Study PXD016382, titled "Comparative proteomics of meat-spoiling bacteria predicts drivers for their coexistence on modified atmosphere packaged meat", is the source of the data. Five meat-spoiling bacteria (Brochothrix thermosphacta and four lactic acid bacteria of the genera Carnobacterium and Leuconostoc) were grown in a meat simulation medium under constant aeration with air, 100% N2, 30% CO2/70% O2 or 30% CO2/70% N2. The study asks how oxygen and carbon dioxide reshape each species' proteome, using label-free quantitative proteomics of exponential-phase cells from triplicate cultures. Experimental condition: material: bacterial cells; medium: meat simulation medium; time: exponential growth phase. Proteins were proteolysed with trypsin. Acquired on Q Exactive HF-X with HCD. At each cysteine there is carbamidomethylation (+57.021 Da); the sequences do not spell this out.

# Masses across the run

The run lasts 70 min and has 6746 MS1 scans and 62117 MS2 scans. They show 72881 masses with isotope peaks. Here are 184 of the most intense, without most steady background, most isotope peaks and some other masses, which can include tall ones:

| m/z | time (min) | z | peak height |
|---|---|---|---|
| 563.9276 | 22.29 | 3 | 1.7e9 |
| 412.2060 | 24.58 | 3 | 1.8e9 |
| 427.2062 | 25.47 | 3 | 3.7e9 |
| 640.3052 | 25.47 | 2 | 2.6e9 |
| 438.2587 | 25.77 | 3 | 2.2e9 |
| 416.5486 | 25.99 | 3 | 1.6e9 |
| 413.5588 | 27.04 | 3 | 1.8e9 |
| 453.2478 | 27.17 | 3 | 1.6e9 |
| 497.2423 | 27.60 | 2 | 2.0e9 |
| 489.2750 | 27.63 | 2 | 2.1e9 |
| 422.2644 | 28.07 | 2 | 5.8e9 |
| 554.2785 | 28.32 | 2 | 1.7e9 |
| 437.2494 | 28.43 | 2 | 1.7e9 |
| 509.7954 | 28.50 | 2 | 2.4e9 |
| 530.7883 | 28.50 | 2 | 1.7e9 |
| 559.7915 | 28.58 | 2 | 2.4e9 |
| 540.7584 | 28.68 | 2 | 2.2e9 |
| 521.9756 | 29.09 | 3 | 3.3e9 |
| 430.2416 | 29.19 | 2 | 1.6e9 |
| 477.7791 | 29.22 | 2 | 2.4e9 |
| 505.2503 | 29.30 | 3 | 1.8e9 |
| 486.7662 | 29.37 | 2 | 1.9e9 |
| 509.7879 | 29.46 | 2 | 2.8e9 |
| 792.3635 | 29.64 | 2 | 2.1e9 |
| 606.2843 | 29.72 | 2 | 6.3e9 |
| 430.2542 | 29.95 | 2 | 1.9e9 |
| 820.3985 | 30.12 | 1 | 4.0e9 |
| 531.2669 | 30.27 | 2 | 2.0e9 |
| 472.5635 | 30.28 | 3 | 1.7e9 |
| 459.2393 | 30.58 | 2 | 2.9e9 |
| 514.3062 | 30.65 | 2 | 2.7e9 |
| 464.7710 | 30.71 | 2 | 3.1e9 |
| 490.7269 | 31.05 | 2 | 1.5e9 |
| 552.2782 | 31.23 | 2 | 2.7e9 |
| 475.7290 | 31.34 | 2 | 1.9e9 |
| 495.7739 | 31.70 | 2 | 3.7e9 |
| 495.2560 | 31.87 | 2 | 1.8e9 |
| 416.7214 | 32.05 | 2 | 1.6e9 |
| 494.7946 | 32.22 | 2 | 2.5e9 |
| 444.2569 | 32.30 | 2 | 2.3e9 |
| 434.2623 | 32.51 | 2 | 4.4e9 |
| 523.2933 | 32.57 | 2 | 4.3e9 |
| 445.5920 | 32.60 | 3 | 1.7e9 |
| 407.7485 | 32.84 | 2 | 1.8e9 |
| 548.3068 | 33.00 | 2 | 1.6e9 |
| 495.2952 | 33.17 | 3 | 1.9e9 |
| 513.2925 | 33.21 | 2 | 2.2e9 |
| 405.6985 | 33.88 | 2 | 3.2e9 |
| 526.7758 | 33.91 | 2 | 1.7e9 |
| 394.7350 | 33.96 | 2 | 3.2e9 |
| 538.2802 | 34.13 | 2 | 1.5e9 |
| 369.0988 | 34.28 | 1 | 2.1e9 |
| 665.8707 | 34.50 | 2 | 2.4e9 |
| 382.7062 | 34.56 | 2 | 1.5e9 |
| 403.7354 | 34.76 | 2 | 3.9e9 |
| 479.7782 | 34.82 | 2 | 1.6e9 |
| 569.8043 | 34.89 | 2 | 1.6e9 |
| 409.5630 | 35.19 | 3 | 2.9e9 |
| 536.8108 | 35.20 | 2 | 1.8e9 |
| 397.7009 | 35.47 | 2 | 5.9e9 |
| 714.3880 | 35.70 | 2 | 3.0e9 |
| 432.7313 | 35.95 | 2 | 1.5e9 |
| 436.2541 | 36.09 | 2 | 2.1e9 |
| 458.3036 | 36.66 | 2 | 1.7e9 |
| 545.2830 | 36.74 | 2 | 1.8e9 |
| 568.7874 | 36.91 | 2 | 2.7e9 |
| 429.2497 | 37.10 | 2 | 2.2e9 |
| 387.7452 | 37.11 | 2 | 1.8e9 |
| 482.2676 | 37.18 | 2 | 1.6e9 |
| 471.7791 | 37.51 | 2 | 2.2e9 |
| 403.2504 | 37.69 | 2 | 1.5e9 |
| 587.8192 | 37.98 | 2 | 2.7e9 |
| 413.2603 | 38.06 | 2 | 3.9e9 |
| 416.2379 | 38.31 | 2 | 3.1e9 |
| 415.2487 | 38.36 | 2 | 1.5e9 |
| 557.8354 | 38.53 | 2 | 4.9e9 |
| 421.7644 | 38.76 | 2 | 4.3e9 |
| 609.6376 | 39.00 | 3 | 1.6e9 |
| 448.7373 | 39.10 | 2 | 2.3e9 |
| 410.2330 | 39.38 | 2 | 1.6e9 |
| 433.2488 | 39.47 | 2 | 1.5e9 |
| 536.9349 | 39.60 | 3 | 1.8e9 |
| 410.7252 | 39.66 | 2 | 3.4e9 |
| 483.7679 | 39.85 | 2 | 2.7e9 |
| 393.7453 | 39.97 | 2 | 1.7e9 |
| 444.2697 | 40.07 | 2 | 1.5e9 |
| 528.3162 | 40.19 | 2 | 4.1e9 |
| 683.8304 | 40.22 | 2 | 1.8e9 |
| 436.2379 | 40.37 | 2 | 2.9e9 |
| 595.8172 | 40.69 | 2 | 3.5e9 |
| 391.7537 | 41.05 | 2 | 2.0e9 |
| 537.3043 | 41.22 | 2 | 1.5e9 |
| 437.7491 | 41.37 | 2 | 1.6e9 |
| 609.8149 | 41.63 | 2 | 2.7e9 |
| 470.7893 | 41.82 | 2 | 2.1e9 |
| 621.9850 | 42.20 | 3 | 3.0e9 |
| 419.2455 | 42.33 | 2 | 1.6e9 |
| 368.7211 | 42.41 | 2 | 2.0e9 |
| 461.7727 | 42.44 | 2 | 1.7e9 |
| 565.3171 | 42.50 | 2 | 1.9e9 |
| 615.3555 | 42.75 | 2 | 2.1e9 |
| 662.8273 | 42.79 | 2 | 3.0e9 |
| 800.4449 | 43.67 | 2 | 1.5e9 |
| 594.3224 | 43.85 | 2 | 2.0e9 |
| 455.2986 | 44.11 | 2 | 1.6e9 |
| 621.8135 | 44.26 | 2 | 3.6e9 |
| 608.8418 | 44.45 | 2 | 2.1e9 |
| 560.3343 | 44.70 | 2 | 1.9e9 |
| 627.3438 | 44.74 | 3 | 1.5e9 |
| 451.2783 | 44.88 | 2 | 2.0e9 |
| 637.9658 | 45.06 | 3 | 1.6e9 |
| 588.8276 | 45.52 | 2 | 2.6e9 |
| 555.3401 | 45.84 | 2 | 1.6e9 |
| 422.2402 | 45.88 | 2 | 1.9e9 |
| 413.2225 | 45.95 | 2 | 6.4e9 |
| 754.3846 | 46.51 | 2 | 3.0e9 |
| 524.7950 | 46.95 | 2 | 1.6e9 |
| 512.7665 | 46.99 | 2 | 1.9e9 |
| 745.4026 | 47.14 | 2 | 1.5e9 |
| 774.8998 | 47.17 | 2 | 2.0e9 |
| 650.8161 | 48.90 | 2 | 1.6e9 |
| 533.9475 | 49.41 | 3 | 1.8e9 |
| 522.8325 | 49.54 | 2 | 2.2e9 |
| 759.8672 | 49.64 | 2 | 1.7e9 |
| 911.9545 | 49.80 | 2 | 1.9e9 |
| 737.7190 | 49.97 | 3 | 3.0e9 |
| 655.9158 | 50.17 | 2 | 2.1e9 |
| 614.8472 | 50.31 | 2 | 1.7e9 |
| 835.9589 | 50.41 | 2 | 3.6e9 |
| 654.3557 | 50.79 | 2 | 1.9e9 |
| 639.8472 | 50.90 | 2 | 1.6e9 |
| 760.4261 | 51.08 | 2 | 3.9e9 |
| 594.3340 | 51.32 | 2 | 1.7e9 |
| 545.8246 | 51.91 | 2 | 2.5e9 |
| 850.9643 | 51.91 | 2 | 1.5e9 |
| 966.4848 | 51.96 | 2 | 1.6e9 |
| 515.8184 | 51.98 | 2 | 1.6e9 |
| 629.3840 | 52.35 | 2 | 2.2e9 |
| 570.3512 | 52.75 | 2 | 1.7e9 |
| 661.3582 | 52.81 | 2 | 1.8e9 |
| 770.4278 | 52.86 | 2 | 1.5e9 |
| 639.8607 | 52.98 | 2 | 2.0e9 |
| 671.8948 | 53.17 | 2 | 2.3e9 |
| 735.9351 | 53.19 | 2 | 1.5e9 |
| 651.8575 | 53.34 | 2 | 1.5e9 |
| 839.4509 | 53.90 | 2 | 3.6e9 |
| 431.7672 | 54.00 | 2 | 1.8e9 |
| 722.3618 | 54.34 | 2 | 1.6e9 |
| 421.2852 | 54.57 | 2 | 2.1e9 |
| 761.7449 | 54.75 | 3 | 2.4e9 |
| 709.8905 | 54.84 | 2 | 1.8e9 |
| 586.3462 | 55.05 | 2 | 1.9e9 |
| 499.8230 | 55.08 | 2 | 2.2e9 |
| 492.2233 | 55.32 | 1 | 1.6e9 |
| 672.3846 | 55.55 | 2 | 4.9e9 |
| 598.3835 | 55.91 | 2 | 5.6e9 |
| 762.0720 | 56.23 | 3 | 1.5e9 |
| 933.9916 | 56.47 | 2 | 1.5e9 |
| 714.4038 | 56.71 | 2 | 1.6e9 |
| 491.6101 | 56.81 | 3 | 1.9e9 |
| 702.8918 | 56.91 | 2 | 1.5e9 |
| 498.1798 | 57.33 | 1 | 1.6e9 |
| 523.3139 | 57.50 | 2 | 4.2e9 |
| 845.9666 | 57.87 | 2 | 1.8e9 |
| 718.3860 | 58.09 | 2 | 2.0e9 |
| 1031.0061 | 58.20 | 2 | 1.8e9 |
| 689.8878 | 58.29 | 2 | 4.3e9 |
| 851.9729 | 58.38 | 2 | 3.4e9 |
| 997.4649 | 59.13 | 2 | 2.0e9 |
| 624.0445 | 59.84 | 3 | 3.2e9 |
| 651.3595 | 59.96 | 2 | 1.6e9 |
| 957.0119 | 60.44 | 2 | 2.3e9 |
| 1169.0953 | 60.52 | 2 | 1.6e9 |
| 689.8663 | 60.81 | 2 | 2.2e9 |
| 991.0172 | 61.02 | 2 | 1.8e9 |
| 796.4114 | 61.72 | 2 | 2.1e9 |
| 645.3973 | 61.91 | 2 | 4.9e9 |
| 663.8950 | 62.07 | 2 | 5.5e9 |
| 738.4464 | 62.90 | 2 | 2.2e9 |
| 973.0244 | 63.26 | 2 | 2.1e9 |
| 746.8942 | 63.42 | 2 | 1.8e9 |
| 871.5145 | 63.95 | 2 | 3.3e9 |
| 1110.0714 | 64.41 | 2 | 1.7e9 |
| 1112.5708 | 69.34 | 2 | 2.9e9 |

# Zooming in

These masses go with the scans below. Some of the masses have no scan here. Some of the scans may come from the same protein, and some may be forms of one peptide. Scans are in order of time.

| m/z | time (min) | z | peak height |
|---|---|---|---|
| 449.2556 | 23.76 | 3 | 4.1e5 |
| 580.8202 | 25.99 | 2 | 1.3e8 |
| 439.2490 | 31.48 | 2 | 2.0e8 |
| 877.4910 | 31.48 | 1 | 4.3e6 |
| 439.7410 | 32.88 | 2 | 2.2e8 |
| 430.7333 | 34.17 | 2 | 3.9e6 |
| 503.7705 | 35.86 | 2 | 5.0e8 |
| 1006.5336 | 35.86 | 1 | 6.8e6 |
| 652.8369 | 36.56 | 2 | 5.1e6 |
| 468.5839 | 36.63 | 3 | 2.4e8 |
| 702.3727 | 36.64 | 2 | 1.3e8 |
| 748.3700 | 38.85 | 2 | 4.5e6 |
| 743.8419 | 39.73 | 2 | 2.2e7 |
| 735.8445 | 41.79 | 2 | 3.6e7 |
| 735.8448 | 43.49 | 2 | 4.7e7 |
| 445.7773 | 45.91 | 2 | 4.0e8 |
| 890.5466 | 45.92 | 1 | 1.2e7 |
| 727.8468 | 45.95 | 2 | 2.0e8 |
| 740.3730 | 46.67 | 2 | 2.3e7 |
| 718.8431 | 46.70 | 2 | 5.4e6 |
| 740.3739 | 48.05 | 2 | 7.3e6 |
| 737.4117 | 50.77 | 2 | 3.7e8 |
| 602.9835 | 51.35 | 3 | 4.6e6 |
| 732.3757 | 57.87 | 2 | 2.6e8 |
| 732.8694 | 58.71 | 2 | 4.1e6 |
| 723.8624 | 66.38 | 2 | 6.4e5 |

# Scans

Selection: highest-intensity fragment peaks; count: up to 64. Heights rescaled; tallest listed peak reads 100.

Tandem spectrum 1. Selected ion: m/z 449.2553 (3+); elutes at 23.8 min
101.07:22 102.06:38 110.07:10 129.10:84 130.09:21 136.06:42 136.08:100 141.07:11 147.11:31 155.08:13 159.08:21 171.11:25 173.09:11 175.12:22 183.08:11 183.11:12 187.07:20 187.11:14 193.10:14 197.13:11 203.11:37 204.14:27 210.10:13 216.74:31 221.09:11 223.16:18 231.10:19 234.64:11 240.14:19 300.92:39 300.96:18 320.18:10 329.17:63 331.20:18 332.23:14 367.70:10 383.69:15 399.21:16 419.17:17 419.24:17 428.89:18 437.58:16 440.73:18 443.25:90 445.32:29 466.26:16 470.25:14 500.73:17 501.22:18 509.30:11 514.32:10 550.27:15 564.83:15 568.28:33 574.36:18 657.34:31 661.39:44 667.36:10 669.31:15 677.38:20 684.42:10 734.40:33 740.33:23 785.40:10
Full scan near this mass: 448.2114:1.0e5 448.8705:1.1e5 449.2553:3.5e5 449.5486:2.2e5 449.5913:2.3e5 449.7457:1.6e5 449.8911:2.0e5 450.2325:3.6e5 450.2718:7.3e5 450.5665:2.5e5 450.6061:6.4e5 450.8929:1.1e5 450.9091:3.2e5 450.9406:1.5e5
Assigned peaks: 147.11 = y1 +K | 204.14 = y2 +G | 332.23 = y3 +K | 445.32 = y4 +L | 223.16 = y4^2 | 574.36 = y5 +E | 661.39 = y6 +S | 331.20 = y6^2 | 509.30 = y9^2 +KEV | 129.10 = y1-18 | 130.09 = y1-17 | 187.11 = y2-17 | 564.83 = y10-17^2 | 183.08 = b2-18 | 568.28 = b5-18 | 667.36 = b6-18 | 102.06 = a1 | 173.09 = a2 | 443.25 = precursor-18^3 | 101.07 = Q immonium
Interpretation: EAQKEVSELKGK (near certain)

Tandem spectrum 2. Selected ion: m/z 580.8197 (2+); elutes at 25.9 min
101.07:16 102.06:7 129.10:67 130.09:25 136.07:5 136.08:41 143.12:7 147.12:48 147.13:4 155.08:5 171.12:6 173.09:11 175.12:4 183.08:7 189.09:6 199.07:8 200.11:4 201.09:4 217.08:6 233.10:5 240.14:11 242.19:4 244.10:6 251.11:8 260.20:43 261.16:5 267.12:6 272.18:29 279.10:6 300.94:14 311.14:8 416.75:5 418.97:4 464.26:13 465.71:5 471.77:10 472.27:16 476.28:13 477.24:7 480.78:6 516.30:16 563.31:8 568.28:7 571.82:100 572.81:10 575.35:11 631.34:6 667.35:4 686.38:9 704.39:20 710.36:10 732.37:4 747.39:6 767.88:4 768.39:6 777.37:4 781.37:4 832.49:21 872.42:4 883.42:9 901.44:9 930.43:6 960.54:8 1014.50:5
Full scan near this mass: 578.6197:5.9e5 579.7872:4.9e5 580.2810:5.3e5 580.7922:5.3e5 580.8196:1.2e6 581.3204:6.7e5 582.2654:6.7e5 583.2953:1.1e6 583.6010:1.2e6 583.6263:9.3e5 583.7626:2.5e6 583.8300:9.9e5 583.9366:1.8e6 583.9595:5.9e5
Against scan 1, the neutral mass is about 185.12 Da lighter. The peaks in common include that scan's y1. Moved by the same mass, divided by the ion's charge: that scan's y4 to 260.20 (y2 here), y6 to 476.28 (y4 here), y9^2 to 416.75 (y7^2 here).
Assigned peaks: 147.12 = y1 +K | 260.20 = y2 +L | 476.28 = y4 +SE | 575.35 = y5 +V | 704.39 = y6 +E | 832.49 = y7 +K | 416.75 = y7^2 | 480.78 = y8^2 +Q | 516.30 = y9^2 +A | 201.09 = b2 +EA | 901.44 = b8 | 129.10 = y1-18 | 130.09 = y1-17 | 242.19 = y2-18 | 686.38 = y6-18 | 471.77 = y8-18^2 | 472.27 = y8-17^2 | 183.08 = b2-18 | 311.14 = b3-18 | 568.28 = b5-18 | 667.35 = b6-18 | 883.42 = b8-18 | 102.06 = a1 | 173.09 = a2 | 571.82 = precursor-18^2 | 189.09 = int. SE-28 | 199.07 = int. SE-18 | 200.11 = int. AQ | 217.08 = int. SE | 101.07 = Q immonium
Interpretation: EAQKEVSELK (near certain)

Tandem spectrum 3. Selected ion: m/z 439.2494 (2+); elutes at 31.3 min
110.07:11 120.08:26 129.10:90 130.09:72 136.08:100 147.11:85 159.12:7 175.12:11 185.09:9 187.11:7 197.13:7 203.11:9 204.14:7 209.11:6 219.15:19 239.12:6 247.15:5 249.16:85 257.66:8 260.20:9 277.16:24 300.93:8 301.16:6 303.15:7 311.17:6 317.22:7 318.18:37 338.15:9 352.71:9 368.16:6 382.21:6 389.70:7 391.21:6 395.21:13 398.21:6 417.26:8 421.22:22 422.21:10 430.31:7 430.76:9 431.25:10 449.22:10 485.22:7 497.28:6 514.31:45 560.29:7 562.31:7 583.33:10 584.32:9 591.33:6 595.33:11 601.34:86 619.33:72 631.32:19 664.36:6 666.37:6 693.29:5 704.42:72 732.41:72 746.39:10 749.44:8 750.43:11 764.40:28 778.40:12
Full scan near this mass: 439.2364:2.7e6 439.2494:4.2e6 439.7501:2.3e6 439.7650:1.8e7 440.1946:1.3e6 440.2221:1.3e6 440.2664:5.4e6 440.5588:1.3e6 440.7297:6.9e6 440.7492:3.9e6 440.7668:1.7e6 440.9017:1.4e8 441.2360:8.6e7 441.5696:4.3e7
Assigned peaks: 147.11 = y1 +K | 204.14 = y2 +G | 318.18 = y3 +N | 417.26 = y4 +V | 514.31 = y5 +P | 257.66 = y5^2 | 601.34 = y6 +S | 764.40 = y7 +Y | 277.16 = b2 +IY | 129.10 = y1-18 | 130.09 = y1-17 | 187.11 = y2-17 | 301.16 = y3-17 | 497.28 = y5-17 | 583.33 = y6-18 | 746.39 = y7-18 | 249.16 = a2 | 185.09 = int. SP | 197.13 = int. PV | 311.17 = int. PVN | 398.21 = int. SPVN | 136.08 = Y immonium
Interpretation: IYSPVNGK (near certain)
Probably co-isolated: YRELGLK (2+, m/z 439.76): 260.20 = y2 | 317.22 = y3 | 430.31 = y4 | 449.22 = b3 | 562.31 = b4 | 619.33 = b5 | 732.41 = b6

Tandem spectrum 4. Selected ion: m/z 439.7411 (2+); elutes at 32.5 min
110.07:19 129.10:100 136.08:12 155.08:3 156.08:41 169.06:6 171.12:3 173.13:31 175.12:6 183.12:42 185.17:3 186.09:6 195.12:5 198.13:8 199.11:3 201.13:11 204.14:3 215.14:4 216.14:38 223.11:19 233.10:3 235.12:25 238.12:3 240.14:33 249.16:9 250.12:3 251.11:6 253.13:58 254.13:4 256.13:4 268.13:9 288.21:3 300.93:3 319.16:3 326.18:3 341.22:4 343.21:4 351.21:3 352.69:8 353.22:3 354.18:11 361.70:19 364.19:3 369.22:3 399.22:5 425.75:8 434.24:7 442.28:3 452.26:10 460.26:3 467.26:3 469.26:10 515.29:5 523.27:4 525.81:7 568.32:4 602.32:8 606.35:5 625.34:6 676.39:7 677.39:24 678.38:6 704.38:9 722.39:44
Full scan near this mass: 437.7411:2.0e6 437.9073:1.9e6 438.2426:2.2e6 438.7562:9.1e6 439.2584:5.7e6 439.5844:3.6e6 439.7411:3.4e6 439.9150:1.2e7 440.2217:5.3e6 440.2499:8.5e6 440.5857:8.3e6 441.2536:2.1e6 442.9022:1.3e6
Assigned peaks: 204.14 = y2 +GK | 319.16 = y3 +N(+0.98) | 515.29 = y5 +PV | 602.32 = y6 +S | 364.19 = b3 +IYS | 129.10 = y1-18 | 249.16 = a2 | 136.08 = Y immonium
Interpretation: IYSPVN(+0.98)GK (long shot)

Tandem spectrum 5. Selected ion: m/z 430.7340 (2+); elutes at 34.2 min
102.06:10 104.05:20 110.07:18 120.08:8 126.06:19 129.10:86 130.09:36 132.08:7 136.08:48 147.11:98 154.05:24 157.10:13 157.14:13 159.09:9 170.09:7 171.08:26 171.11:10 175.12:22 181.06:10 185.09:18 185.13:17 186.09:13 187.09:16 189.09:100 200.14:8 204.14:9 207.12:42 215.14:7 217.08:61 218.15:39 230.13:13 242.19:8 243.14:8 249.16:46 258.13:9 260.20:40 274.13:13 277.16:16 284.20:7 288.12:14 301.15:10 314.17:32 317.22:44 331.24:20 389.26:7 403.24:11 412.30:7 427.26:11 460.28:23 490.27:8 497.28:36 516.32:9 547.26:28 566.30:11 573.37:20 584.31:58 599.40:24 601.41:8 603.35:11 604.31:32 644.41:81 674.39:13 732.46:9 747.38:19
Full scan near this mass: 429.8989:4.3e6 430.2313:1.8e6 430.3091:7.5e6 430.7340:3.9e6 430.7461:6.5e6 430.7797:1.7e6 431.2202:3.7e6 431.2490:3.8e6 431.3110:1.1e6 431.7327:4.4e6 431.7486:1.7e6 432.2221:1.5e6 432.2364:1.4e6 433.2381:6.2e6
Relative to scan 3, this peptide measures about 17.03 Da lighter. Recurring here: that scan's b2, y1 and y2. Shifted by that mass: scan 3's y3 to 301.15, y5 to 497.28, y6 to 584.31, y7 to 747.38.
Assigned peaks: 147.11 = y1 +K | 204.14 = y2 +G | 301.15 = y3 +N(-17.03) | 497.28 = y5 +PV | 584.31 = y6 +S | 747.38 = y7 +Y | 277.16 = b2 +IY | 129.10 = y1-18 | 130.09 = y1-17 | 566.30 = y6-18 | 249.16 = a2 | 136.08 = Y immonium
Interpretation: IYSPVN(-17.03)GK (likely)

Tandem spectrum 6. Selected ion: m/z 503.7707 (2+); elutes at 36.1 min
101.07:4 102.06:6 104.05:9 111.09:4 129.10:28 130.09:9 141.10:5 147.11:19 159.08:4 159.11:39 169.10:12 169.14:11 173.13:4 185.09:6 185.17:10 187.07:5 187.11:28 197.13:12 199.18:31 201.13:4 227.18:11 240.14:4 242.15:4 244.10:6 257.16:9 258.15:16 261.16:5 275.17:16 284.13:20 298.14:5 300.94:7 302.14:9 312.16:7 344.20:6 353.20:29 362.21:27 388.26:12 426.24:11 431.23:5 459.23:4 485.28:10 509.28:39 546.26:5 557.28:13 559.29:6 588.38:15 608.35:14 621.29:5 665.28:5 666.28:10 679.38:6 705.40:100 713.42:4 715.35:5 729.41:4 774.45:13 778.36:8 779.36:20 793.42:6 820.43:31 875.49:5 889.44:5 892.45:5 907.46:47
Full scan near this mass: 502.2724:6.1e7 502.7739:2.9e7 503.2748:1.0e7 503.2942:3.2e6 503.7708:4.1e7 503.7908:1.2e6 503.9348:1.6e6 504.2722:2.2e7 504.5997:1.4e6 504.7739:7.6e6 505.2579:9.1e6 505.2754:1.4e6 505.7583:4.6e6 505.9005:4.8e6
Assigned peaks: 147.11 = y1 +K | 275.17 = y2 +Q | 362.21 = y3 +S | 509.28 = y4 +F | 608.35 = y5 +V | 705.40 = y6 +P | 353.20 = y6^2 | 820.43 = y7 +D | 907.46 = y8 +S | 187.11 = b2 +VS | 302.14 = b3 +D | 129.10 = y1-18 | 130.09 = y1-17 | 257.16 = y2-18 | 258.15 = y2-17 | 344.20 = y6-18^2 | 169.10 = b2-18 | 284.13 = b3-18 | 159.11 = a2 | 169.14 = int. PV-28 | 197.13 = int. PV | 312.16 = int. DPV | 431.23 = int. PVFS | 459.23 = int. DPVF | 559.29 = int. PVFSQ | 101.07 = Q immonium
Interpretation: VSDPVFSQK (near certain)

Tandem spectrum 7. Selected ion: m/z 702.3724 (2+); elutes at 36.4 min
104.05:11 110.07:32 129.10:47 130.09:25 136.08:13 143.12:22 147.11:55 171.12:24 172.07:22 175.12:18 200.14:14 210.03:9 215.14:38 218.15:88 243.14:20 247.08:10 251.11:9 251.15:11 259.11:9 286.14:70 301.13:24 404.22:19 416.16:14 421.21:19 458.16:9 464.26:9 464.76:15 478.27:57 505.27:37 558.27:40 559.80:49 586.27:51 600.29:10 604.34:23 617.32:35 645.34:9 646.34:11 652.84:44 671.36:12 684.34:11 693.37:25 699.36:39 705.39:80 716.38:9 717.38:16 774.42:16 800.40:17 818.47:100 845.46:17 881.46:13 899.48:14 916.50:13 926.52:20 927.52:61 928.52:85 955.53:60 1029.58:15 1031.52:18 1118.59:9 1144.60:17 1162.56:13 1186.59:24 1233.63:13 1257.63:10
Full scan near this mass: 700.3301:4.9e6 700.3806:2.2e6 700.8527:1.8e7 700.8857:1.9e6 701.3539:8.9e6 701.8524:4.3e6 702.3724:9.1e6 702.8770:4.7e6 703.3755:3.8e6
Assigned peaks: 147.11 = y1 +K | 218.15 = y2 +A | 404.22 = y4 +GE | 505.27 = y5 +T | 604.34 = y6 +V | 705.39 = y7 +T | 818.47 = y8 +L | 955.53 = y9 +H | 478.27 = y9^2 | 1118.59 = y10 +Y | 559.80 = y10^2 | 1233.63 = y11 +D | 617.32 = y11^2 | 652.84 = y12^2 +A | 171.12 = b2 +VA | 286.14 = b3 +D | 586.27 = b5 +YH | 699.36 = b6 +L | 800.40 = b7 +T | 899.48 = b8 +V | 1186.59 = b11 +TGE | 1257.63 = b12 +A | 129.10 = y1-18 | 130.09 = y1-17 | 200.14 = y2-18 | 881.46 = b8-18 | 143.12 = a2 | 558.27 = a5 | 671.36 = a6 | 693.37 = precursor-18^2 | 215.14 = int. LT | 251.15 = int. HL | 301.13 = int. YH | 416.16 = int. DYH | 110.07 = H immonium | 136.08 = Y immonium
Interpretation: VADYHLTVTGEAK (near certain)
Probably co-isolated: NGSDTPLANENIR (2+, m/z 700.85): 172.07 = b2 | 175.12 = y1 | 259.11 = b3 | 645.34 = y5 | 716.38 = y6 | 926.52 = y8

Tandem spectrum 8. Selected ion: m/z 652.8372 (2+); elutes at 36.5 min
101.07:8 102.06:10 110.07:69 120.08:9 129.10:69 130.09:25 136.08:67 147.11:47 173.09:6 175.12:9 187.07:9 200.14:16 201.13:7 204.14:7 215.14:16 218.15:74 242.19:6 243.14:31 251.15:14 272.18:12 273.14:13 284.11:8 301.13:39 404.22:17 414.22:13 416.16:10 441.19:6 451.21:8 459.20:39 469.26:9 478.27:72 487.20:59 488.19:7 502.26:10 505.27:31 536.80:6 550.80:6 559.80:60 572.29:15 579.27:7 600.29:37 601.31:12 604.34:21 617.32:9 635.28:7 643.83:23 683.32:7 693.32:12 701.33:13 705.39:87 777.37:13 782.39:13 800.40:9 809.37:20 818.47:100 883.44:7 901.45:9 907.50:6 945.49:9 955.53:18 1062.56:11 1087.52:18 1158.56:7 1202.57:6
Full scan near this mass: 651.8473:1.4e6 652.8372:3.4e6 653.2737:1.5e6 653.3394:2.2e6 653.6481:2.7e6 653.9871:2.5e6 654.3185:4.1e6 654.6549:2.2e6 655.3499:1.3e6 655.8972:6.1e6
Relative to scan 7, the neutral mass is about 99.07 Da lighter. Recurring here: scan 7's y5, y6, y7, y8, y9, y9^2, y10^2 and y11^2. Moved by the same mass: scan 7's b3 to 187.07 (b2 here), b5 to 487.20 (b4 here), b6 to 600.29 (b5 here), b7 to 701.33 (b6 here), b8 to 800.40 (b7 here).
Assigned peaks: 147.11 = y1 +K | 218.15 = y2 +A | 404.22 = y4 +GE | 505.27 = y5 +T | 604.34 = y6 +V | 705.39 = y7 +T | 818.47 = y8 +L | 955.53 = y9 +H | 478.27 = y9^2 | 559.80 = y10^2 +Y | 617.32 = y11^2 +D | 187.07 = b2 +AD | 487.20 = b4 +YH | 600.29 = b5 +L | 701.33 = b6 +T | 800.40 = b7 +V | 901.45 = b8 +T | 1087.52 = b10 +GE | 1158.56 = b11 +A | 129.10 = y1-18 | 130.09 = y1-17 | 200.14 = y2-18 | 201.13 = y2-17 | 469.26 = y9-18^2 | 550.80 = y10-18^2 | 683.32 = b6-18 | 782.39 = b7-18 | 883.44 = b8-18 | 459.20 = a4 | 572.29 = a5 | 643.83 = precursor-18^2 | 215.14 = int. LT | 251.15 = int. HL | 273.14 = int. YH-28 | 301.13 = int. YH | 414.22 = int. YHL | 416.16 = int. DYH | 102.06 = E immonium | 110.07 = H immonium | 136.08 = Y immonium
Interpretation: ADYHLTVTGEAK (near certain)

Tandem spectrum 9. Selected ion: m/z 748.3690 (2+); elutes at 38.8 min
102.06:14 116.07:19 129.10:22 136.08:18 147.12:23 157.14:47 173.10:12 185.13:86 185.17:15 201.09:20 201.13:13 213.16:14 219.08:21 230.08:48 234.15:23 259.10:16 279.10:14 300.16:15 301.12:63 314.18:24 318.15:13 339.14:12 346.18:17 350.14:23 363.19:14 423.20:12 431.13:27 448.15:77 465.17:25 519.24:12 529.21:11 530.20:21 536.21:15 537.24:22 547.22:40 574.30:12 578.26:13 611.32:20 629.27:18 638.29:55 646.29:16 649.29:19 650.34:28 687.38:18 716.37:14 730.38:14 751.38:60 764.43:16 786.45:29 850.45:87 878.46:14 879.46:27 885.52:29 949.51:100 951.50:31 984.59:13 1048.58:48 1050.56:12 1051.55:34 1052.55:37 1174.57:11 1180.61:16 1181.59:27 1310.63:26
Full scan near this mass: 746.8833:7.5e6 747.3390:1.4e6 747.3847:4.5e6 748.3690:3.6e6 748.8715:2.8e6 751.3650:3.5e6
Assigned peaks: 147.12 = y1 +K | 423.20 = y3 +M(+15.99)E | 537.24 = y4 +N | 638.29 = y5 +T | 751.38 = y6 +I | 850.45 = y7 +V | 949.51 = y8 +V | 1048.58 = y9 +V | 230.08 = b2 +DN | 301.12 = b3 +A | 448.15 = b4 +M(+15.99) | 547.22 = b5 +V | 646.29 = b6 +V | 129.10 = y1-18 | 687.38 = y6-64 | 786.45 = y7-64 | 885.52 = y8-64 | 984.59 = y9-64 | 431.13 = b4-17 | 529.21 = b5-18 | 530.20 = b5-17 | 629.27 = b6-17 | 716.37 = precursor-64^2 | 185.17 = int. VI-28 | 213.16 = int. VI | 219.08 = int. AM(+15.99) | 318.15 = int. AM(+15.99)V | 346.18 = int. M(+15.99)VV | 102.06 = E immonium
Interpretation: DNAM(+15.99)VVVITNM(+15.99)EK (near certain)
Probably co-isolated: LAEETADISTVESK (2+, m/z 746.88): 185.13 = b2 | 234.15 = y2 | 314.18 = b3 | 363.19 = y3 | 650.34 = y6 | 878.46 = y8

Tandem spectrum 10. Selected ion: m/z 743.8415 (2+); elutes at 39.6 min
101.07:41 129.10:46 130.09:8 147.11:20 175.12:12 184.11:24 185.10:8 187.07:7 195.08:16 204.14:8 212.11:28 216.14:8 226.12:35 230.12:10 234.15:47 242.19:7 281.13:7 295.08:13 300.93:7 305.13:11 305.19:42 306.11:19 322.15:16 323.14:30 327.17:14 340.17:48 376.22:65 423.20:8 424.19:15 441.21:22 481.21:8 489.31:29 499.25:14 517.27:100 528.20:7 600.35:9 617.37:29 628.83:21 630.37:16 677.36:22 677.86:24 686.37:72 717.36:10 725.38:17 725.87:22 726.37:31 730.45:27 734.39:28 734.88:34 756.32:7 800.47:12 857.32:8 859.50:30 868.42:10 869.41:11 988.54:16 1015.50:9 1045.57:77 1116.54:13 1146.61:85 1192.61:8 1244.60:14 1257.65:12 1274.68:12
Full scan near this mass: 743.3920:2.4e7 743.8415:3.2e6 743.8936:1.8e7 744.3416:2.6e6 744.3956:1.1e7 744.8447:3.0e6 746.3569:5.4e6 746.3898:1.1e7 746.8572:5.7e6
Assigned peaks: 147.11 = y1 +K | 204.14 = y2 +G | 517.27 = y5 +PTD | 800.47 = y8 +AVI | 1192.61 = y12 | 295.08 = b2 +M(+15.99)M(+15.99) | 857.32 = b8 | 129.10 = y1-18 | 130.09 = y1-17 | 499.25 = y5-18
Interpretation: M(+15.99)M(+15.99)GDGYAVIPTDGK (very likely)

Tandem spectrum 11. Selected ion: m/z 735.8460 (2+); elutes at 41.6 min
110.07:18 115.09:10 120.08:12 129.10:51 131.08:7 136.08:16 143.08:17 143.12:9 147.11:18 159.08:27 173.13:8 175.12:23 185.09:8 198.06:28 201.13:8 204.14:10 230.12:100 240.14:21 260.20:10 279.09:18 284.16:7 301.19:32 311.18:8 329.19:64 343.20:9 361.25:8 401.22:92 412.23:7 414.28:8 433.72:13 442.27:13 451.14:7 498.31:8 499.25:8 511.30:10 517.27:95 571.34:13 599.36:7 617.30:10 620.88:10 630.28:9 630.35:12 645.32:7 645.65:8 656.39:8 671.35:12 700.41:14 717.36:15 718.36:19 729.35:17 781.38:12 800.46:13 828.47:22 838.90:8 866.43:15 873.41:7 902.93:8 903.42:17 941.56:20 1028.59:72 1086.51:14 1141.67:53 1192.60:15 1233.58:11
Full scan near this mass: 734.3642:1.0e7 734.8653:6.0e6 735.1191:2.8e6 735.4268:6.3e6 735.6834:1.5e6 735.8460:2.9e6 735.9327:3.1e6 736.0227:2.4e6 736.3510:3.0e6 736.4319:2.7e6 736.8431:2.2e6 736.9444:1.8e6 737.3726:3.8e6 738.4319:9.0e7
Relative to scan 10, the neutral mass is about 15.99 Da lighter. The peaks in common include scan 10's y1, y2, y5, y8 and y12. Shifted by that mass: that scan's b2 to 279.09.
Assigned peaks: 147.11 = y1 +K | 204.14 = y2 +G | 517.27 = y5 +PTD | 630.35 = y6 +I | 800.46 = y8 +AV | 1192.60 = y12 | 279.09 = b2 +MM(+15.99) | 451.14 = b4 +GD | 129.10 = y1-18 | 136.08 = Y immonium
Interpretation: MM(+15.99)GDGYAVIPTDGK (toss-up) / M(+15.99)MGDGYAVIPTDGK (toss-up)
Too few site-determining ions to place the modification firmly.

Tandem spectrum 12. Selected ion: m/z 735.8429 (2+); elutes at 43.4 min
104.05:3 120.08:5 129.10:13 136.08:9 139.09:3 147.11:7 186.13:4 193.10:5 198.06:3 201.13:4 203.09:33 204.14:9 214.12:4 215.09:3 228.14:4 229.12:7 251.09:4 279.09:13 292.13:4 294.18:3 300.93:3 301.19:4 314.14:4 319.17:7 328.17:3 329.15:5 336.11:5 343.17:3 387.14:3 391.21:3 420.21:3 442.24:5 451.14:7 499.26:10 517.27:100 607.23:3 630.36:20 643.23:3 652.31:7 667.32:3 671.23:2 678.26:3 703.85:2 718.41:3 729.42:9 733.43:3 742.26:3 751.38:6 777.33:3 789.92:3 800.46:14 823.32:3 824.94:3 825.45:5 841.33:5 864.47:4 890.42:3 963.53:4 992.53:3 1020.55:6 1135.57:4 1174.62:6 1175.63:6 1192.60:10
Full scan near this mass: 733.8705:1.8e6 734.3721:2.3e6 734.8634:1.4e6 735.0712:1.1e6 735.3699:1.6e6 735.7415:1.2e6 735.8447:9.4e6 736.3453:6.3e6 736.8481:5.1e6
Against scan 10, this peptide measures about 16.00 Da lighter. Shared peaks include that scan's y1, y2, y5, y8 and y12. Shifted by that mass: scan 10's b2 to 279.09.
Assigned peaks: 147.11 = y1 +K | 204.14 = y2 +G | 319.17 = y3 +D | 420.21 = y4 +T | 517.27 = y5 +P | 630.36 = y6 +I | 729.42 = y7 +V | 800.46 = y8 +A | 963.53 = y9 +Y | 1020.55 = y10 +G | 1135.57 = y11 +D | 1192.60 = y12 +G | 279.09 = b2 +M(+15.99)M | 336.11 = b3 +G | 451.14 = b4 +D | 671.23 = b6 +GY | 742.26 = b7 +A | 129.10 = y1-18 | 186.13 = y2-18 | 499.26 = y5-18 | 215.09 = b2-64 | 387.14 = b4-64 | 607.23 = b6-64 | 678.26 = b7-64 | 777.33 = b8-64 | 823.32 = b8-18 | 890.42 = b9-64 | 251.09 = a2 | 643.23 = a6 | 292.13 = int. GYA | 314.14 = int. PTD | 391.21 = int. GYAV | 104.05 = M immonium | 136.08 = Y immonium
Interpretation: M(+15.99)MGDGYAVIPTDGK (likely) / MM(+15.99)GDGYAVIPTDGK (long shot)
Too few site-determining ions to place the modification firmly.
Probably co-isolated: EGYQQLVAENYR (2+, m/z 735.37): 652.31 = y5 | 751.38 = y6 | 864.47 = y7 | 992.53 = y8

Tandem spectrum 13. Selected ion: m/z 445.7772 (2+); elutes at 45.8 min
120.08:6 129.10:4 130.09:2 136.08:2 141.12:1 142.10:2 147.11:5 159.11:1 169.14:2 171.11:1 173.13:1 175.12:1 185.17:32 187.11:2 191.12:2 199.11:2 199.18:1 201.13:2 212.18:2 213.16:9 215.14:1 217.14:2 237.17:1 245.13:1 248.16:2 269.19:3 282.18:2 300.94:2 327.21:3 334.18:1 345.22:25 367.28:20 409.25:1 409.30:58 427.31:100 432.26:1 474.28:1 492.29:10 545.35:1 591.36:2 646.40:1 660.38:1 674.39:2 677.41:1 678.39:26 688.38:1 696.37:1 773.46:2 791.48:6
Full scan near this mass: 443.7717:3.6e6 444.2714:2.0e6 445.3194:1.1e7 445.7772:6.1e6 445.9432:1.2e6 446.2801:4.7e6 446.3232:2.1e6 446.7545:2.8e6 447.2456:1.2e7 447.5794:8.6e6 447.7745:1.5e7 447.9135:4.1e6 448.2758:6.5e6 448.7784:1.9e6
Assigned peaks: 147.11 = y1 +K | 248.16 = y2 +T | 345.22 = y3 +P | 492.29 = y4 +F | 591.36 = y5 +V | 678.39 = y6 +S | 791.48 = y7 +L | 213.16 = b2 +VL | 129.10 = y1-18 | 130.09 = y1-17 | 327.21 = y3-18 | 474.28 = y4-18 | 660.38 = y6-18 | 773.46 = y7-18 | 282.18 = b3-18 | 185.17 = a2 | 334.18 = int. SVF | 120.08 = F immonium
Interpretation: VLSVFPTK (near certain)

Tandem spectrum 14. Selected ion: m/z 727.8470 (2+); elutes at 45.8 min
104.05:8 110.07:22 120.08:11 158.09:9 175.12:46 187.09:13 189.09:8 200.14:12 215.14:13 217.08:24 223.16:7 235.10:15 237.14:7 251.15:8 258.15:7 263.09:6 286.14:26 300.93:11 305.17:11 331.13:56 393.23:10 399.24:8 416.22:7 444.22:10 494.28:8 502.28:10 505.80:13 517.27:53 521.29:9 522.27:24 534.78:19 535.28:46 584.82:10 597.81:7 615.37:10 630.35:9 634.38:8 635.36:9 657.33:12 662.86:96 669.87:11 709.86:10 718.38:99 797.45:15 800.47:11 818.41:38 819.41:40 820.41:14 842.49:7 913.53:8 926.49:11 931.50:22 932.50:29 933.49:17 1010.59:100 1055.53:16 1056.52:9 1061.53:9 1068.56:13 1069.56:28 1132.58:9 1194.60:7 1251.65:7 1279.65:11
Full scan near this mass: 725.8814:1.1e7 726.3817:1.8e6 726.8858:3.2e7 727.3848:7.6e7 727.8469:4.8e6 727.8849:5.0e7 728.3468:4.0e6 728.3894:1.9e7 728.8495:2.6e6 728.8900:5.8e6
Against scan 10, this peptide measures about 31.99 Da lighter. Recurring here: scan 10's y5 and y8. Moved by the same mass: scan 10's b2 to 263.09.
Assigned peaks: 517.27 = y5 | 630.35 = y6 +I | 800.47 = y8 +AV | 263.09 = b2 +MM | 235.10 = a2 | 104.05 = M immonium
Interpretation: MMGDGYAVIPTDGK (very likely)

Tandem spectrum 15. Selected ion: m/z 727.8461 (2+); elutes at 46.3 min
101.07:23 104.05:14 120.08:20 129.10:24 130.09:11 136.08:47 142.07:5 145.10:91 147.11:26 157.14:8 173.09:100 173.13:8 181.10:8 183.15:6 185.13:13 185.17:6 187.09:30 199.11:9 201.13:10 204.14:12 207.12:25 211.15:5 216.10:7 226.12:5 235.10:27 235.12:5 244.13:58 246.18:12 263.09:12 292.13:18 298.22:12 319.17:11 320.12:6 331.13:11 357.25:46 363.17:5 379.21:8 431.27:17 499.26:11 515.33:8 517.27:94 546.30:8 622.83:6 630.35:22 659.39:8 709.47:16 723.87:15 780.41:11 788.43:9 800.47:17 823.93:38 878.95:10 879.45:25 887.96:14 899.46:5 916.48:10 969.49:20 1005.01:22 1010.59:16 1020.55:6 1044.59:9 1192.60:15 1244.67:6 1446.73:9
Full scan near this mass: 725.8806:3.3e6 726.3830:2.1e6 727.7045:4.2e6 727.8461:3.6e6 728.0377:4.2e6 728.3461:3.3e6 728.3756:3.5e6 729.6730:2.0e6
The same precursor as scan 14 and at about the same time. Shared peaks include that scan's b2, y5, y6 and y8.
Assigned peaks: 147.11 = y1 +K | 204.14 = y2 +G | 319.17 = y3 +D | 517.27 = y5 +PT | 630.35 = y6 +I | 800.47 = y8 +AV | 1020.55 = y10 +GY | 1192.60 = y12 +GD | 263.09 = b2 +MM | 320.12 = b3 +G | 129.10 = y1-18 | 130.09 = y1-17 | 499.26 = y5-18 | 235.10 = a2 | 292.13 = int. GYA | 104.05 = M immonium | 136.08 = Y immonium
Interpretation: MMGDGYAVIPTDGK (near certain)

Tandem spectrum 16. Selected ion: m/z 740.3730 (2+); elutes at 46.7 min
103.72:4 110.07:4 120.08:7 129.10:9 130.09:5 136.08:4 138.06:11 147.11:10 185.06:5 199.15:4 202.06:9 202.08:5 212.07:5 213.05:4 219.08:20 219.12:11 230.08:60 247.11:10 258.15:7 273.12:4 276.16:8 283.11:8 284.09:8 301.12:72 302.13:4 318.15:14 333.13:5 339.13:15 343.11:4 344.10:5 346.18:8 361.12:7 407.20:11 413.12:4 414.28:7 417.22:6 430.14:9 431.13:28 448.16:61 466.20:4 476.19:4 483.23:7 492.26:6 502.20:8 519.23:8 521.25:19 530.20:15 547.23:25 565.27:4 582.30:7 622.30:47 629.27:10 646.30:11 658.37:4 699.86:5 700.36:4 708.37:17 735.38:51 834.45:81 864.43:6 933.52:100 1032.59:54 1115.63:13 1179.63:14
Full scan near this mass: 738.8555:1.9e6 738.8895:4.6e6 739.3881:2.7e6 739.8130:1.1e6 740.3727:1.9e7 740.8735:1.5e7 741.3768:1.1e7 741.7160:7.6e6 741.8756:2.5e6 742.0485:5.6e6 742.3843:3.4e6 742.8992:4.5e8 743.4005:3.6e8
Against scan 9, the neutral mass is about 15.99 Da lighter. The peaks in common include that scan's b2, b3, b4, b5, b6 and y1. Moved by the same mass: scan 9's y3 to 407.20, y4 to 521.25, y5 to 622.30, y6 to 735.38, y7 to 834.45.
Assigned peaks: 147.11 = y1 +K | 276.16 = y2 +E | 407.20 = y3 +M | 521.25 = y4 +N | 622.30 = y5 +T | 735.38 = y6 +I | 834.45 = y7 +V | 933.52 = y8 +V | 1032.59 = y9 +V | 1179.63 = y10 +M(+15.99) | 230.08 = b2 +DN | 301.12 = b3 +A | 448.16 = b4 +M(+15.99) | 547.23 = b5 +V | 646.30 = b6 +V | 129.10 = y1-18 | 130.09 = y1-17 | 258.15 = y2-18 | 1115.63 = y10-64 | 212.07 = b2-18 | 213.05 = b2-17 | 283.11 = b3-18 | 284.09 = b3-17 | 430.14 = b4-18 | 431.13 = b4-17 | 483.23 = b5-64 | 530.20 = b5-17 | 582.30 = b6-64 | 629.27 = b6-17 | 202.08 = a2 | 273.12 = a3 | 519.23 = a5 | 708.37 = precursor-64^2 | 199.15 = int. VV | 219.08 = int. AM(+15.99) | 219.12 = int. M(+15.99)V-28 | 247.11 = int. M(+15.99)V | 318.15 = int. AM(+15.99)V | 333.13 = int. NAM(+15.99) | 346.18 = int. M(+15.99)VV | 417.22 = int. AM(+15.99)VV | 476.19 = int. TNME
Interpretation: DNAM(+15.99)VVVITNMEK (near certain)

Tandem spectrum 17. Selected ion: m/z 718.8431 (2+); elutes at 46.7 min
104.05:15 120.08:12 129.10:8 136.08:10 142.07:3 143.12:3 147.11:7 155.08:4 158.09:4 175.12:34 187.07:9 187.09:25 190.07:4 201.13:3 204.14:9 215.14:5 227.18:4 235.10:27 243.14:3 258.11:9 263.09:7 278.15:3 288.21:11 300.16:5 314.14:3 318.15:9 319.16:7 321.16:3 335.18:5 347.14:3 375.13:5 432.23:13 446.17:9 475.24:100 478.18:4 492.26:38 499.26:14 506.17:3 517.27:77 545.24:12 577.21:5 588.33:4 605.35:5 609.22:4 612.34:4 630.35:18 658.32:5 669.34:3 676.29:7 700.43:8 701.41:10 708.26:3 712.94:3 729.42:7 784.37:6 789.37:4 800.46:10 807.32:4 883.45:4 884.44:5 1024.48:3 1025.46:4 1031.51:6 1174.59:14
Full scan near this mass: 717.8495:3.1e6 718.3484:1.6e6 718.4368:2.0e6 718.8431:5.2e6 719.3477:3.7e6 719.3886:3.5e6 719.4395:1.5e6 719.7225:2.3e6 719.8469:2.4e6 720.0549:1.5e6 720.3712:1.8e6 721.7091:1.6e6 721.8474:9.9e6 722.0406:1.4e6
Relative to scan 15, this peptide measures about 18.01 Da lighter. The peaks in common include that scan's b2, y1, y2, y3, y5, y6 and y8. Shifted by that mass: that scan's y12 to 1174.59.
Assigned peaks: 147.11 = y1 +K | 204.14 = y2 +G | 319.16 = y3 +D | 517.27 = y5 +PT | 630.35 = y6 +I | 729.42 = y7 +V | 800.46 = y8 +A | 1174.59 = y12 | 263.09 = b2 +MM | 708.26 = b7 | 129.10 = y1-18 | 499.26 = y5-18 | 612.34 = y6-18 | 235.10 = a2 | 314.14 = int. PTD | 375.13 = int. GD(-18.01)GY | 104.05 = M immonium | 136.08 = Y immonium
Interpretation: MMGD(-18.01)GYAVIPTDGK (very likely)

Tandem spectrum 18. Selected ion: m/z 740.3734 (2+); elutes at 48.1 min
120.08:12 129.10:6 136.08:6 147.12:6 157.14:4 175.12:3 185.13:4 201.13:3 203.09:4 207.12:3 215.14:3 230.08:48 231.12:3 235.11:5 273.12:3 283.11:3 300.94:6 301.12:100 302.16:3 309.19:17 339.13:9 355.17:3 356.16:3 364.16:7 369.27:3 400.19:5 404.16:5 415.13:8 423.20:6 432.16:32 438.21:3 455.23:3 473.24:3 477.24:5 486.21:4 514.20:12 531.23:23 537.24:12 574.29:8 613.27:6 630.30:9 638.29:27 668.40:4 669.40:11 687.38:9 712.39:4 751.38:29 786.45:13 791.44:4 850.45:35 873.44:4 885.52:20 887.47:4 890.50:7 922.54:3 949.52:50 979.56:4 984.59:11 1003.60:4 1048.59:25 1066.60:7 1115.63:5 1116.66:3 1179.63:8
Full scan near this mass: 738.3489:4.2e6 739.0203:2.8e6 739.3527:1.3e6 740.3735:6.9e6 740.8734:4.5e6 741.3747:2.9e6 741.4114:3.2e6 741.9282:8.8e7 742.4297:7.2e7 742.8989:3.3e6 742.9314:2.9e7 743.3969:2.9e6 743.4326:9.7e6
The same precursor as scan 16. A modification may sit on another residue here, which would move the fragments between the two sites. Recurring here: scan 16's b2, b3, y1 and y10.
Assigned peaks: 147.12 = y1 +K | 423.20 = y3 +M(+15.99)E | 537.24 = y4 +N | 638.29 = y5 +T | 751.38 = y6 +I | 850.45 = y7 +V | 949.52 = y8 +V | 1048.59 = y9 +V | 1179.63 = y10 +M | 230.08 = b2 +DN | 301.12 = b3 +A | 432.16 = b4 +M | 531.23 = b5 +V | 630.30 = b6 +V | 129.10 = y1-18 | 473.24 = y4-64 | 574.29 = y5-64 | 687.38 = y6-64 | 786.45 = y7-64 | 885.52 = y8-64 | 984.59 = y9-64 | 1115.63 = y10-64 | 283.11 = b3-18 | 415.13 = b4-17 | 514.20 = b5-17 | 613.27 = b6-17 | 273.12 = a3 | 404.16 = a4 | 203.09 = int. AM | 215.14 = int. IT | 231.12 = int. MV | 302.16 = int. AMV
Interpretation: DNAMVVVITNM(+15.99)EK (near certain)
Probably co-isolated: YAELIVSTGVNVSK (2+, m/z 740.42): 235.11 = b2 | 364.16 = b3 | 477.24 = b4 | 791.44 = y8 | 890.50 = y9 | 1003.60 = y10

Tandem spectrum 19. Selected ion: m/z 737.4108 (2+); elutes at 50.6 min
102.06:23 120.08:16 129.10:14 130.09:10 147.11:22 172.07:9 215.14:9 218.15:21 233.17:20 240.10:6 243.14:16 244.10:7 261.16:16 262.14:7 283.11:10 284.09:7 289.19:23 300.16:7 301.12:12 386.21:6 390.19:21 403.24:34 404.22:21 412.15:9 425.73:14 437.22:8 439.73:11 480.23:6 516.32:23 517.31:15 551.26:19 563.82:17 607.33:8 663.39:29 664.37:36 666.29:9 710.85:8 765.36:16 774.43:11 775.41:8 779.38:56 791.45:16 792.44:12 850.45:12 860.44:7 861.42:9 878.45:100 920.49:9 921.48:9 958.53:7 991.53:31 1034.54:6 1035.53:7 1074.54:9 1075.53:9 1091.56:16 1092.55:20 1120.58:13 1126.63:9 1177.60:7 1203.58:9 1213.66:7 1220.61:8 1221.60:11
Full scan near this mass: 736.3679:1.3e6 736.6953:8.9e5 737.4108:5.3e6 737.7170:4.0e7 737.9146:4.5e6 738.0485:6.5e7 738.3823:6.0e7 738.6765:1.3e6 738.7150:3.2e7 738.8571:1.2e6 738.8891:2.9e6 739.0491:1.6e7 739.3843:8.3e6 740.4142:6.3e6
Assigned peaks: 147.11 = y1 +K | 262.14 = y2 +D | 958.53 = y9 | 1126.63 = y11 +PA | 563.82 = y11^2 | 1213.66 = y12 +S | 607.33 = y12^2 | 261.16 = b2 +LF | 129.10 = y1-18 | 130.09 = y1-17 | 233.17 = a2 | 102.06 = E immonium | 120.08 = F immonium
Interpretation: LFSPANGEVIAIDK (very likely)
Probably co-isolated: LGEHNIDVLEGNEQFINAAK (3+, m/z 737.72): 218.15 = y2 | 289.19 = y3 | 300.16 = b3 | 403.24 = y4 | 437.22 = b4 | 516.32 = y5 | 551.26 = b5 | 663.39 = y6 | 779.38 = b7 | 791.45 = y7 | 878.45 = b8 | 920.49 = y8 | 991.53 = b9 | 1034.54 = y9 | 1091.56 = y10 | 1120.58 = b10 | 1177.60 = b11 | 1220.61 = y11

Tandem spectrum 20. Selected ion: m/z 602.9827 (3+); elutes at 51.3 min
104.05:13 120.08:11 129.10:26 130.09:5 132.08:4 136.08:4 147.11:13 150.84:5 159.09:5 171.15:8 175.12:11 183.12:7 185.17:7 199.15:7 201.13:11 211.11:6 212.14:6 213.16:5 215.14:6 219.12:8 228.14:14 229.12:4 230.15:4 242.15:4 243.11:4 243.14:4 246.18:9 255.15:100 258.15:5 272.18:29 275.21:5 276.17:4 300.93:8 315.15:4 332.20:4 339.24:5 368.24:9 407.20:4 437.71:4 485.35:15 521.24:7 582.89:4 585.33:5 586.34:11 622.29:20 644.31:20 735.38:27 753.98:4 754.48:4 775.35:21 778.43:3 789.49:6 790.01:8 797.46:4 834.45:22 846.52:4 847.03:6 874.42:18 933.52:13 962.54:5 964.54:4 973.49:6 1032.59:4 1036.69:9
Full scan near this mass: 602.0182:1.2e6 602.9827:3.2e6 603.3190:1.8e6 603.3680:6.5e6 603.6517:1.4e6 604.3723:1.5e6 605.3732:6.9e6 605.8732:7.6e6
Relative to scan 16, this peptide measures about 327.19 Da heavier. The peaks in common include that scan's y1, y3, y4, y5, y6, y7, y8 and y9. Shifted by that mass: scan 16's b4 to 775.35 (b8 here), b5 to 874.42 (b9 here), b6 to 973.49 (b10 here).
Assigned peaks: 147.11 = y1 +K | 407.20 = y3 +ME | 521.24 = y4 +N | 622.29 = y5 +T | 735.38 = y6 +I | 834.45 = y7 +V | 933.52 = y8 +V | 1032.59 = y9 +V | 775.35 = b8 | 874.42 = b9 +V | 437.71 = b9^2 | 973.49 = b10 +V | 129.10 = y1-18 | 130.09 = y1-17 | 258.15 = y2-18 | 104.05 = M immonium
Interpretation: AAGKDNAM(+15.99)VVVITNMEK (near certain)

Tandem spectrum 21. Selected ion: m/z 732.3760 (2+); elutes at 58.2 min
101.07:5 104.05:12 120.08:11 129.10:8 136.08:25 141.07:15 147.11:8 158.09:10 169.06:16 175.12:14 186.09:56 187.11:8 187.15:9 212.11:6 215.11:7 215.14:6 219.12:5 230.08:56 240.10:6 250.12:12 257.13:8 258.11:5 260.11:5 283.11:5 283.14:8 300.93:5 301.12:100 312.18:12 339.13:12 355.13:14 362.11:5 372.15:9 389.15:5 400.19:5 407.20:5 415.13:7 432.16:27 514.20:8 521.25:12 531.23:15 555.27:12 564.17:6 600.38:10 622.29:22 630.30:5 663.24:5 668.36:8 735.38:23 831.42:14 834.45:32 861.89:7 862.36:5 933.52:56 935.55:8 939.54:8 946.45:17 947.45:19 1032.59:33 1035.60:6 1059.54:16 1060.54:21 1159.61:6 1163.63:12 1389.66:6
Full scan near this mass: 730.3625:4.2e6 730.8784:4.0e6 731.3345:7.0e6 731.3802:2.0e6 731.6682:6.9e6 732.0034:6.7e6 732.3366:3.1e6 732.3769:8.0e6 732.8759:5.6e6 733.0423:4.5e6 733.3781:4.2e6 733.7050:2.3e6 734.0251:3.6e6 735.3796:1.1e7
Relative to scan 16, this peptide measures about 15.99 Da lighter. Recurring here: that scan's y1, y3, y4, y5, y6, y7, y8 and y9. Shifted by that mass: scan 16's b4 to 432.16, b5 to 531.23, b6 to 630.30, y10 to 1163.63.
Assigned peaks: 147.11 = y1 +K | 407.20 = y3 +ME | 521.25 = y4 +N | 622.29 = y5 +T | 735.38 = y6 +I | 834.45 = y7 +V | 933.52 = y8 +V | 1032.59 = y9 +V | 1163.63 = y10 +M | 230.08 = b2 +DN | 301.12 = b3 +A | 432.16 = b4 +M | 531.23 = b5 +V | 630.30 = b6 +V | 129.10 = y1-18 | 283.11 = b3-18 | 415.13 = b4-17 | 514.20 = b5-17 | 187.15 = int. IT-28 | 215.14 = int. IT | 104.05 = M immonium
Interpretation: DNAMVVVITNMEK (near certain)
Probably co-isolated: ANADVSDMDDVLDYLNEHR (3+, m/z 731.33): 175.12 = y1 | 186.09 = b2 | 257.13 = b3 | 312.18 = y2 | 372.15 = b4 | 555.27 = y4 | 668.36 = y5 | 831.42 = y6 | 946.45 = y7 | 1059.54 = y8

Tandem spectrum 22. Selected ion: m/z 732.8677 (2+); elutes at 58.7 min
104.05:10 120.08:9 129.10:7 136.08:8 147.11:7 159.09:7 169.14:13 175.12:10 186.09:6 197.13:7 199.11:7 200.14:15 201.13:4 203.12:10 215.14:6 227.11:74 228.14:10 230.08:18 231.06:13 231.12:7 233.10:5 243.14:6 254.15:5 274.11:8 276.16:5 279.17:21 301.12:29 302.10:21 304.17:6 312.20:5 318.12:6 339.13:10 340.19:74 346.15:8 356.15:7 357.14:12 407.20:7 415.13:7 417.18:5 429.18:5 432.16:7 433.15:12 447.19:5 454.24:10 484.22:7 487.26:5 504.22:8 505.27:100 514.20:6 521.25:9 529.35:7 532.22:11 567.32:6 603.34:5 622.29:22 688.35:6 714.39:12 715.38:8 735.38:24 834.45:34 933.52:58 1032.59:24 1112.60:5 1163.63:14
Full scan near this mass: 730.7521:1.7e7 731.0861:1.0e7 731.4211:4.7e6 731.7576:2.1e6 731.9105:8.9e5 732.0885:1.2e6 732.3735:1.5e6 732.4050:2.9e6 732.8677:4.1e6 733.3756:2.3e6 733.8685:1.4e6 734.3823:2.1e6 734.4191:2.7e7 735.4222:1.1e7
Relative to scan 21, the neutral mass is about 0.98 Da heavier. The peaks in common include that scan's y3, y4, y5, y6, y7, y8, y9 and y10. Moved by the same mass: scan 21's b2 to 231.06, b3 to 302.10, b4 to 433.15, b5 to 532.22.
Assigned peaks: 147.11 = y1 +K | 276.16 = y2 +E | 407.20 = y3 +M | 521.25 = y4 +N | 622.29 = y5 +T | 735.38 = y6 +I | 834.45 = y7 +V | 933.52 = y8 +V | 1032.59 = y9 +V | 1163.63 = y10 +M | 231.06 = b2 +DN(+0.98) | 302.10 = b3 +A | 433.15 = b4 +M | 532.22 = b5 +V | 129.10 = y1-18 | 504.22 = y4-17 | 415.13 = b4-18 | 514.20 = b5-18 | 274.11 = a3 | 318.12 = int. N(+0.98)AM | 104.05 = M immonium
Interpretation: DN(+0.98)AMVVVITNMEK (very likely)

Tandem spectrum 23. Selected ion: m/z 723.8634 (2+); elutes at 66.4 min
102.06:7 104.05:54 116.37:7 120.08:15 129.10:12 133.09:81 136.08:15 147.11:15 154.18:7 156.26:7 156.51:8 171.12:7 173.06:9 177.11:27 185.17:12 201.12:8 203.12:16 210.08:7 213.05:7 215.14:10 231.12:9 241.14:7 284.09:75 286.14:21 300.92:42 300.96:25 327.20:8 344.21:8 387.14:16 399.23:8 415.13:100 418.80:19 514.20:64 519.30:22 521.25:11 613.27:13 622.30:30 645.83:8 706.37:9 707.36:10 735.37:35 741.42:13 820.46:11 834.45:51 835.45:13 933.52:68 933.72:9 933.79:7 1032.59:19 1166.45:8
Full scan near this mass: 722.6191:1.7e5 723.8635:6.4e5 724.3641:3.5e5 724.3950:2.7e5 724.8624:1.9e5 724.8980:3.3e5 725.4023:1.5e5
Relative to scan 21, the neutral mass is about 17.03 Da lighter. The peaks in common include scan 21's y1, y4, y5, y7, y8 and y9. Moved by the same mass: that scan's b2 to 213.05, b3 to 284.09, b4 to 415.13, b5 to 514.20, b6 to 613.27.
Assigned peaks: 147.11 = y1 +K | 521.25 = y4 +NME | 622.30 = y5 +T | 834.45 = y7 +VI | 933.52 = y8 +V | 1032.59 = y9 +V | 213.05 = b2 +DN(-17.03) | 284.09 = b3 +A | 415.13 = b4 +M | 514.20 = b5 +V | 613.27 = b6 +V | 129.10 = y1-18 | 387.14 = a4 | 203.12 = int. MV-28 | 215.14 = int. IT | 231.12 = int. MV | 102.06 = E immonium | 104.05 = M immonium
Interpretation: DN(-17.03)AMVVVITNMEK (likely)

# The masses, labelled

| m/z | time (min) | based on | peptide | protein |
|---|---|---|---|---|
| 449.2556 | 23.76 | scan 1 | EAQKEVSELKGK | PTS N-acetylglucosamine transporter subunit IIABC (A0A5E9H5C4) |
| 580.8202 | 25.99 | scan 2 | EAQKEVSELK | PTS N-acetylglucosamine transporter subunit IIABC (A0A5E9H5C4) |
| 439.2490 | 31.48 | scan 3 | IYSPVNGK | PTS N-acetylglucosamine transporter subunit IIABC (A0A5E9H5C4) |
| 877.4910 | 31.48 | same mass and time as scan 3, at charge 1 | IYSPVNGK | PTS N-acetylglucosamine transporter subunit IIABC (A0A5E9H5C4) |
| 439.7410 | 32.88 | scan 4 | IYSPVN(+0.98)GK (only a guess) | PTS N-acetylglucosamine transporter subunit IIABC (A0A5E9H5C4), if the peptide is right |
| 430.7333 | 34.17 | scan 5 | IYSPVN(-17.03)GK (uncertain) | PTS N-acetylglucosamine transporter subunit IIABC (A0A5E9H5C4), if the peptide is right |
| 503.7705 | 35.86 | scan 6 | VSDPVFSQK | PTS N-acetylglucosamine transporter subunit IIABC (A0A5E9H5C4) |
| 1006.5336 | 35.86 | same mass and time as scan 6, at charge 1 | VSDPVFSQK | PTS N-acetylglucosamine transporter subunit IIABC (A0A5E9H5C4) |
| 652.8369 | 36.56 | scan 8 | ADYHLTVTGEAK | PTS N-acetylglucosamine transporter subunit IIABC (A0A5E9H5C4) |
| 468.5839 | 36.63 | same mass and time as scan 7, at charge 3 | VADYHLTVTGEAK | PTS N-acetylglucosamine transporter subunit IIABC (A0A5E9H5C4) |
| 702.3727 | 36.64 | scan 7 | VADYHLTVTGEAK | PTS N-acetylglucosamine transporter subunit IIABC (A0A5E9H5C4) |
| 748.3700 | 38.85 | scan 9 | DNAM(+15.99)VVVITNM(+15.99)EK | PTS N-acetylglucosamine transporter subunit IIABC (A0A5E9H5C4) |
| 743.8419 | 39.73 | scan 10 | M(+15.99)M(+15.99)GDGYAVIPTDGK | PTS N-acetylglucosamine transporter subunit IIABC (A0A5E9H5C4) |
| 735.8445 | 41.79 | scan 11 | MM(+15.99)GDGYAVIPTDGK (site uncertain) | PTS N-acetylglucosamine transporter subunit IIABC (A0A5E9H5C4) |
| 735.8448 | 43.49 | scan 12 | M(+15.99)MGDGYAVIPTDGK (site uncertain) | PTS N-acetylglucosamine transporter subunit IIABC (A0A5E9H5C4) |
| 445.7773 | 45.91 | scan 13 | VLSVFPTK | PTS N-acetylglucosamine transporter subunit IIABC (A0A5E9H5C4) |
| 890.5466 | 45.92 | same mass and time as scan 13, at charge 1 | VLSVFPTK | PTS N-acetylglucosamine transporter subunit IIABC (A0A5E9H5C4) |
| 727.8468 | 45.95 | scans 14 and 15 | MMGDGYAVIPTDGK | PTS N-acetylglucosamine transporter subunit IIABC (A0A5E9H5C4) |
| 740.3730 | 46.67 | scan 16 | DNAM(+15.99)VVVITNMEK | PTS N-acetylglucosamine transporter subunit IIABC (A0A5E9H5C4) |
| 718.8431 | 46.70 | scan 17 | MMGD(-18.01)GYAVIPTDGK | PTS N-acetylglucosamine transporter subunit IIABC (A0A5E9H5C4) |
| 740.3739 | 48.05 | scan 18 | DNAMVVVITNM(+15.99)EK | PTS N-acetylglucosamine transporter subunit IIABC (A0A5E9H5C4) |
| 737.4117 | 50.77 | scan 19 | LFSPANGEVIAIDK | PTS N-acetylglucosamine transporter subunit IIABC (A0A5E9H5C4) |
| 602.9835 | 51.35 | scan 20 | AAGKDNAM(+15.99)VVVITNMEK | PTS N-acetylglucosamine transporter subunit IIABC (A0A5E9H5C4) |
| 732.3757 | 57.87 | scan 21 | DNAMVVVITNMEK | PTS N-acetylglucosamine transporter subunit IIABC (A0A5E9H5C4) |
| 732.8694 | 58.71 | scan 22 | DN(+0.98)AMVVVITNMEK | PTS N-acetylglucosamine transporter subunit IIABC (A0A5E9H5C4) |
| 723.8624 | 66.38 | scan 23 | DN(-17.03)AMVVVITNMEK (uncertain) | PTS N-acetylglucosamine transporter subunit IIABC (A0A5E9H5C4), if the peptide is right |

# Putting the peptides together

- Scans 1, 2, 3, 6, 7, 8, 9, 10, 11, 12, 13, 14, 15, 16, 17, 18, 19, 20, 21 and 22: 11 peptides of PTS N-acetylglucosamine transporter subunit IIABC (CKN69_05690, A0A5E9H5C4). These scans cover residues 9-73 and 128-157 of its 168 residues. Scans 4, 5 and 23 may belong here too.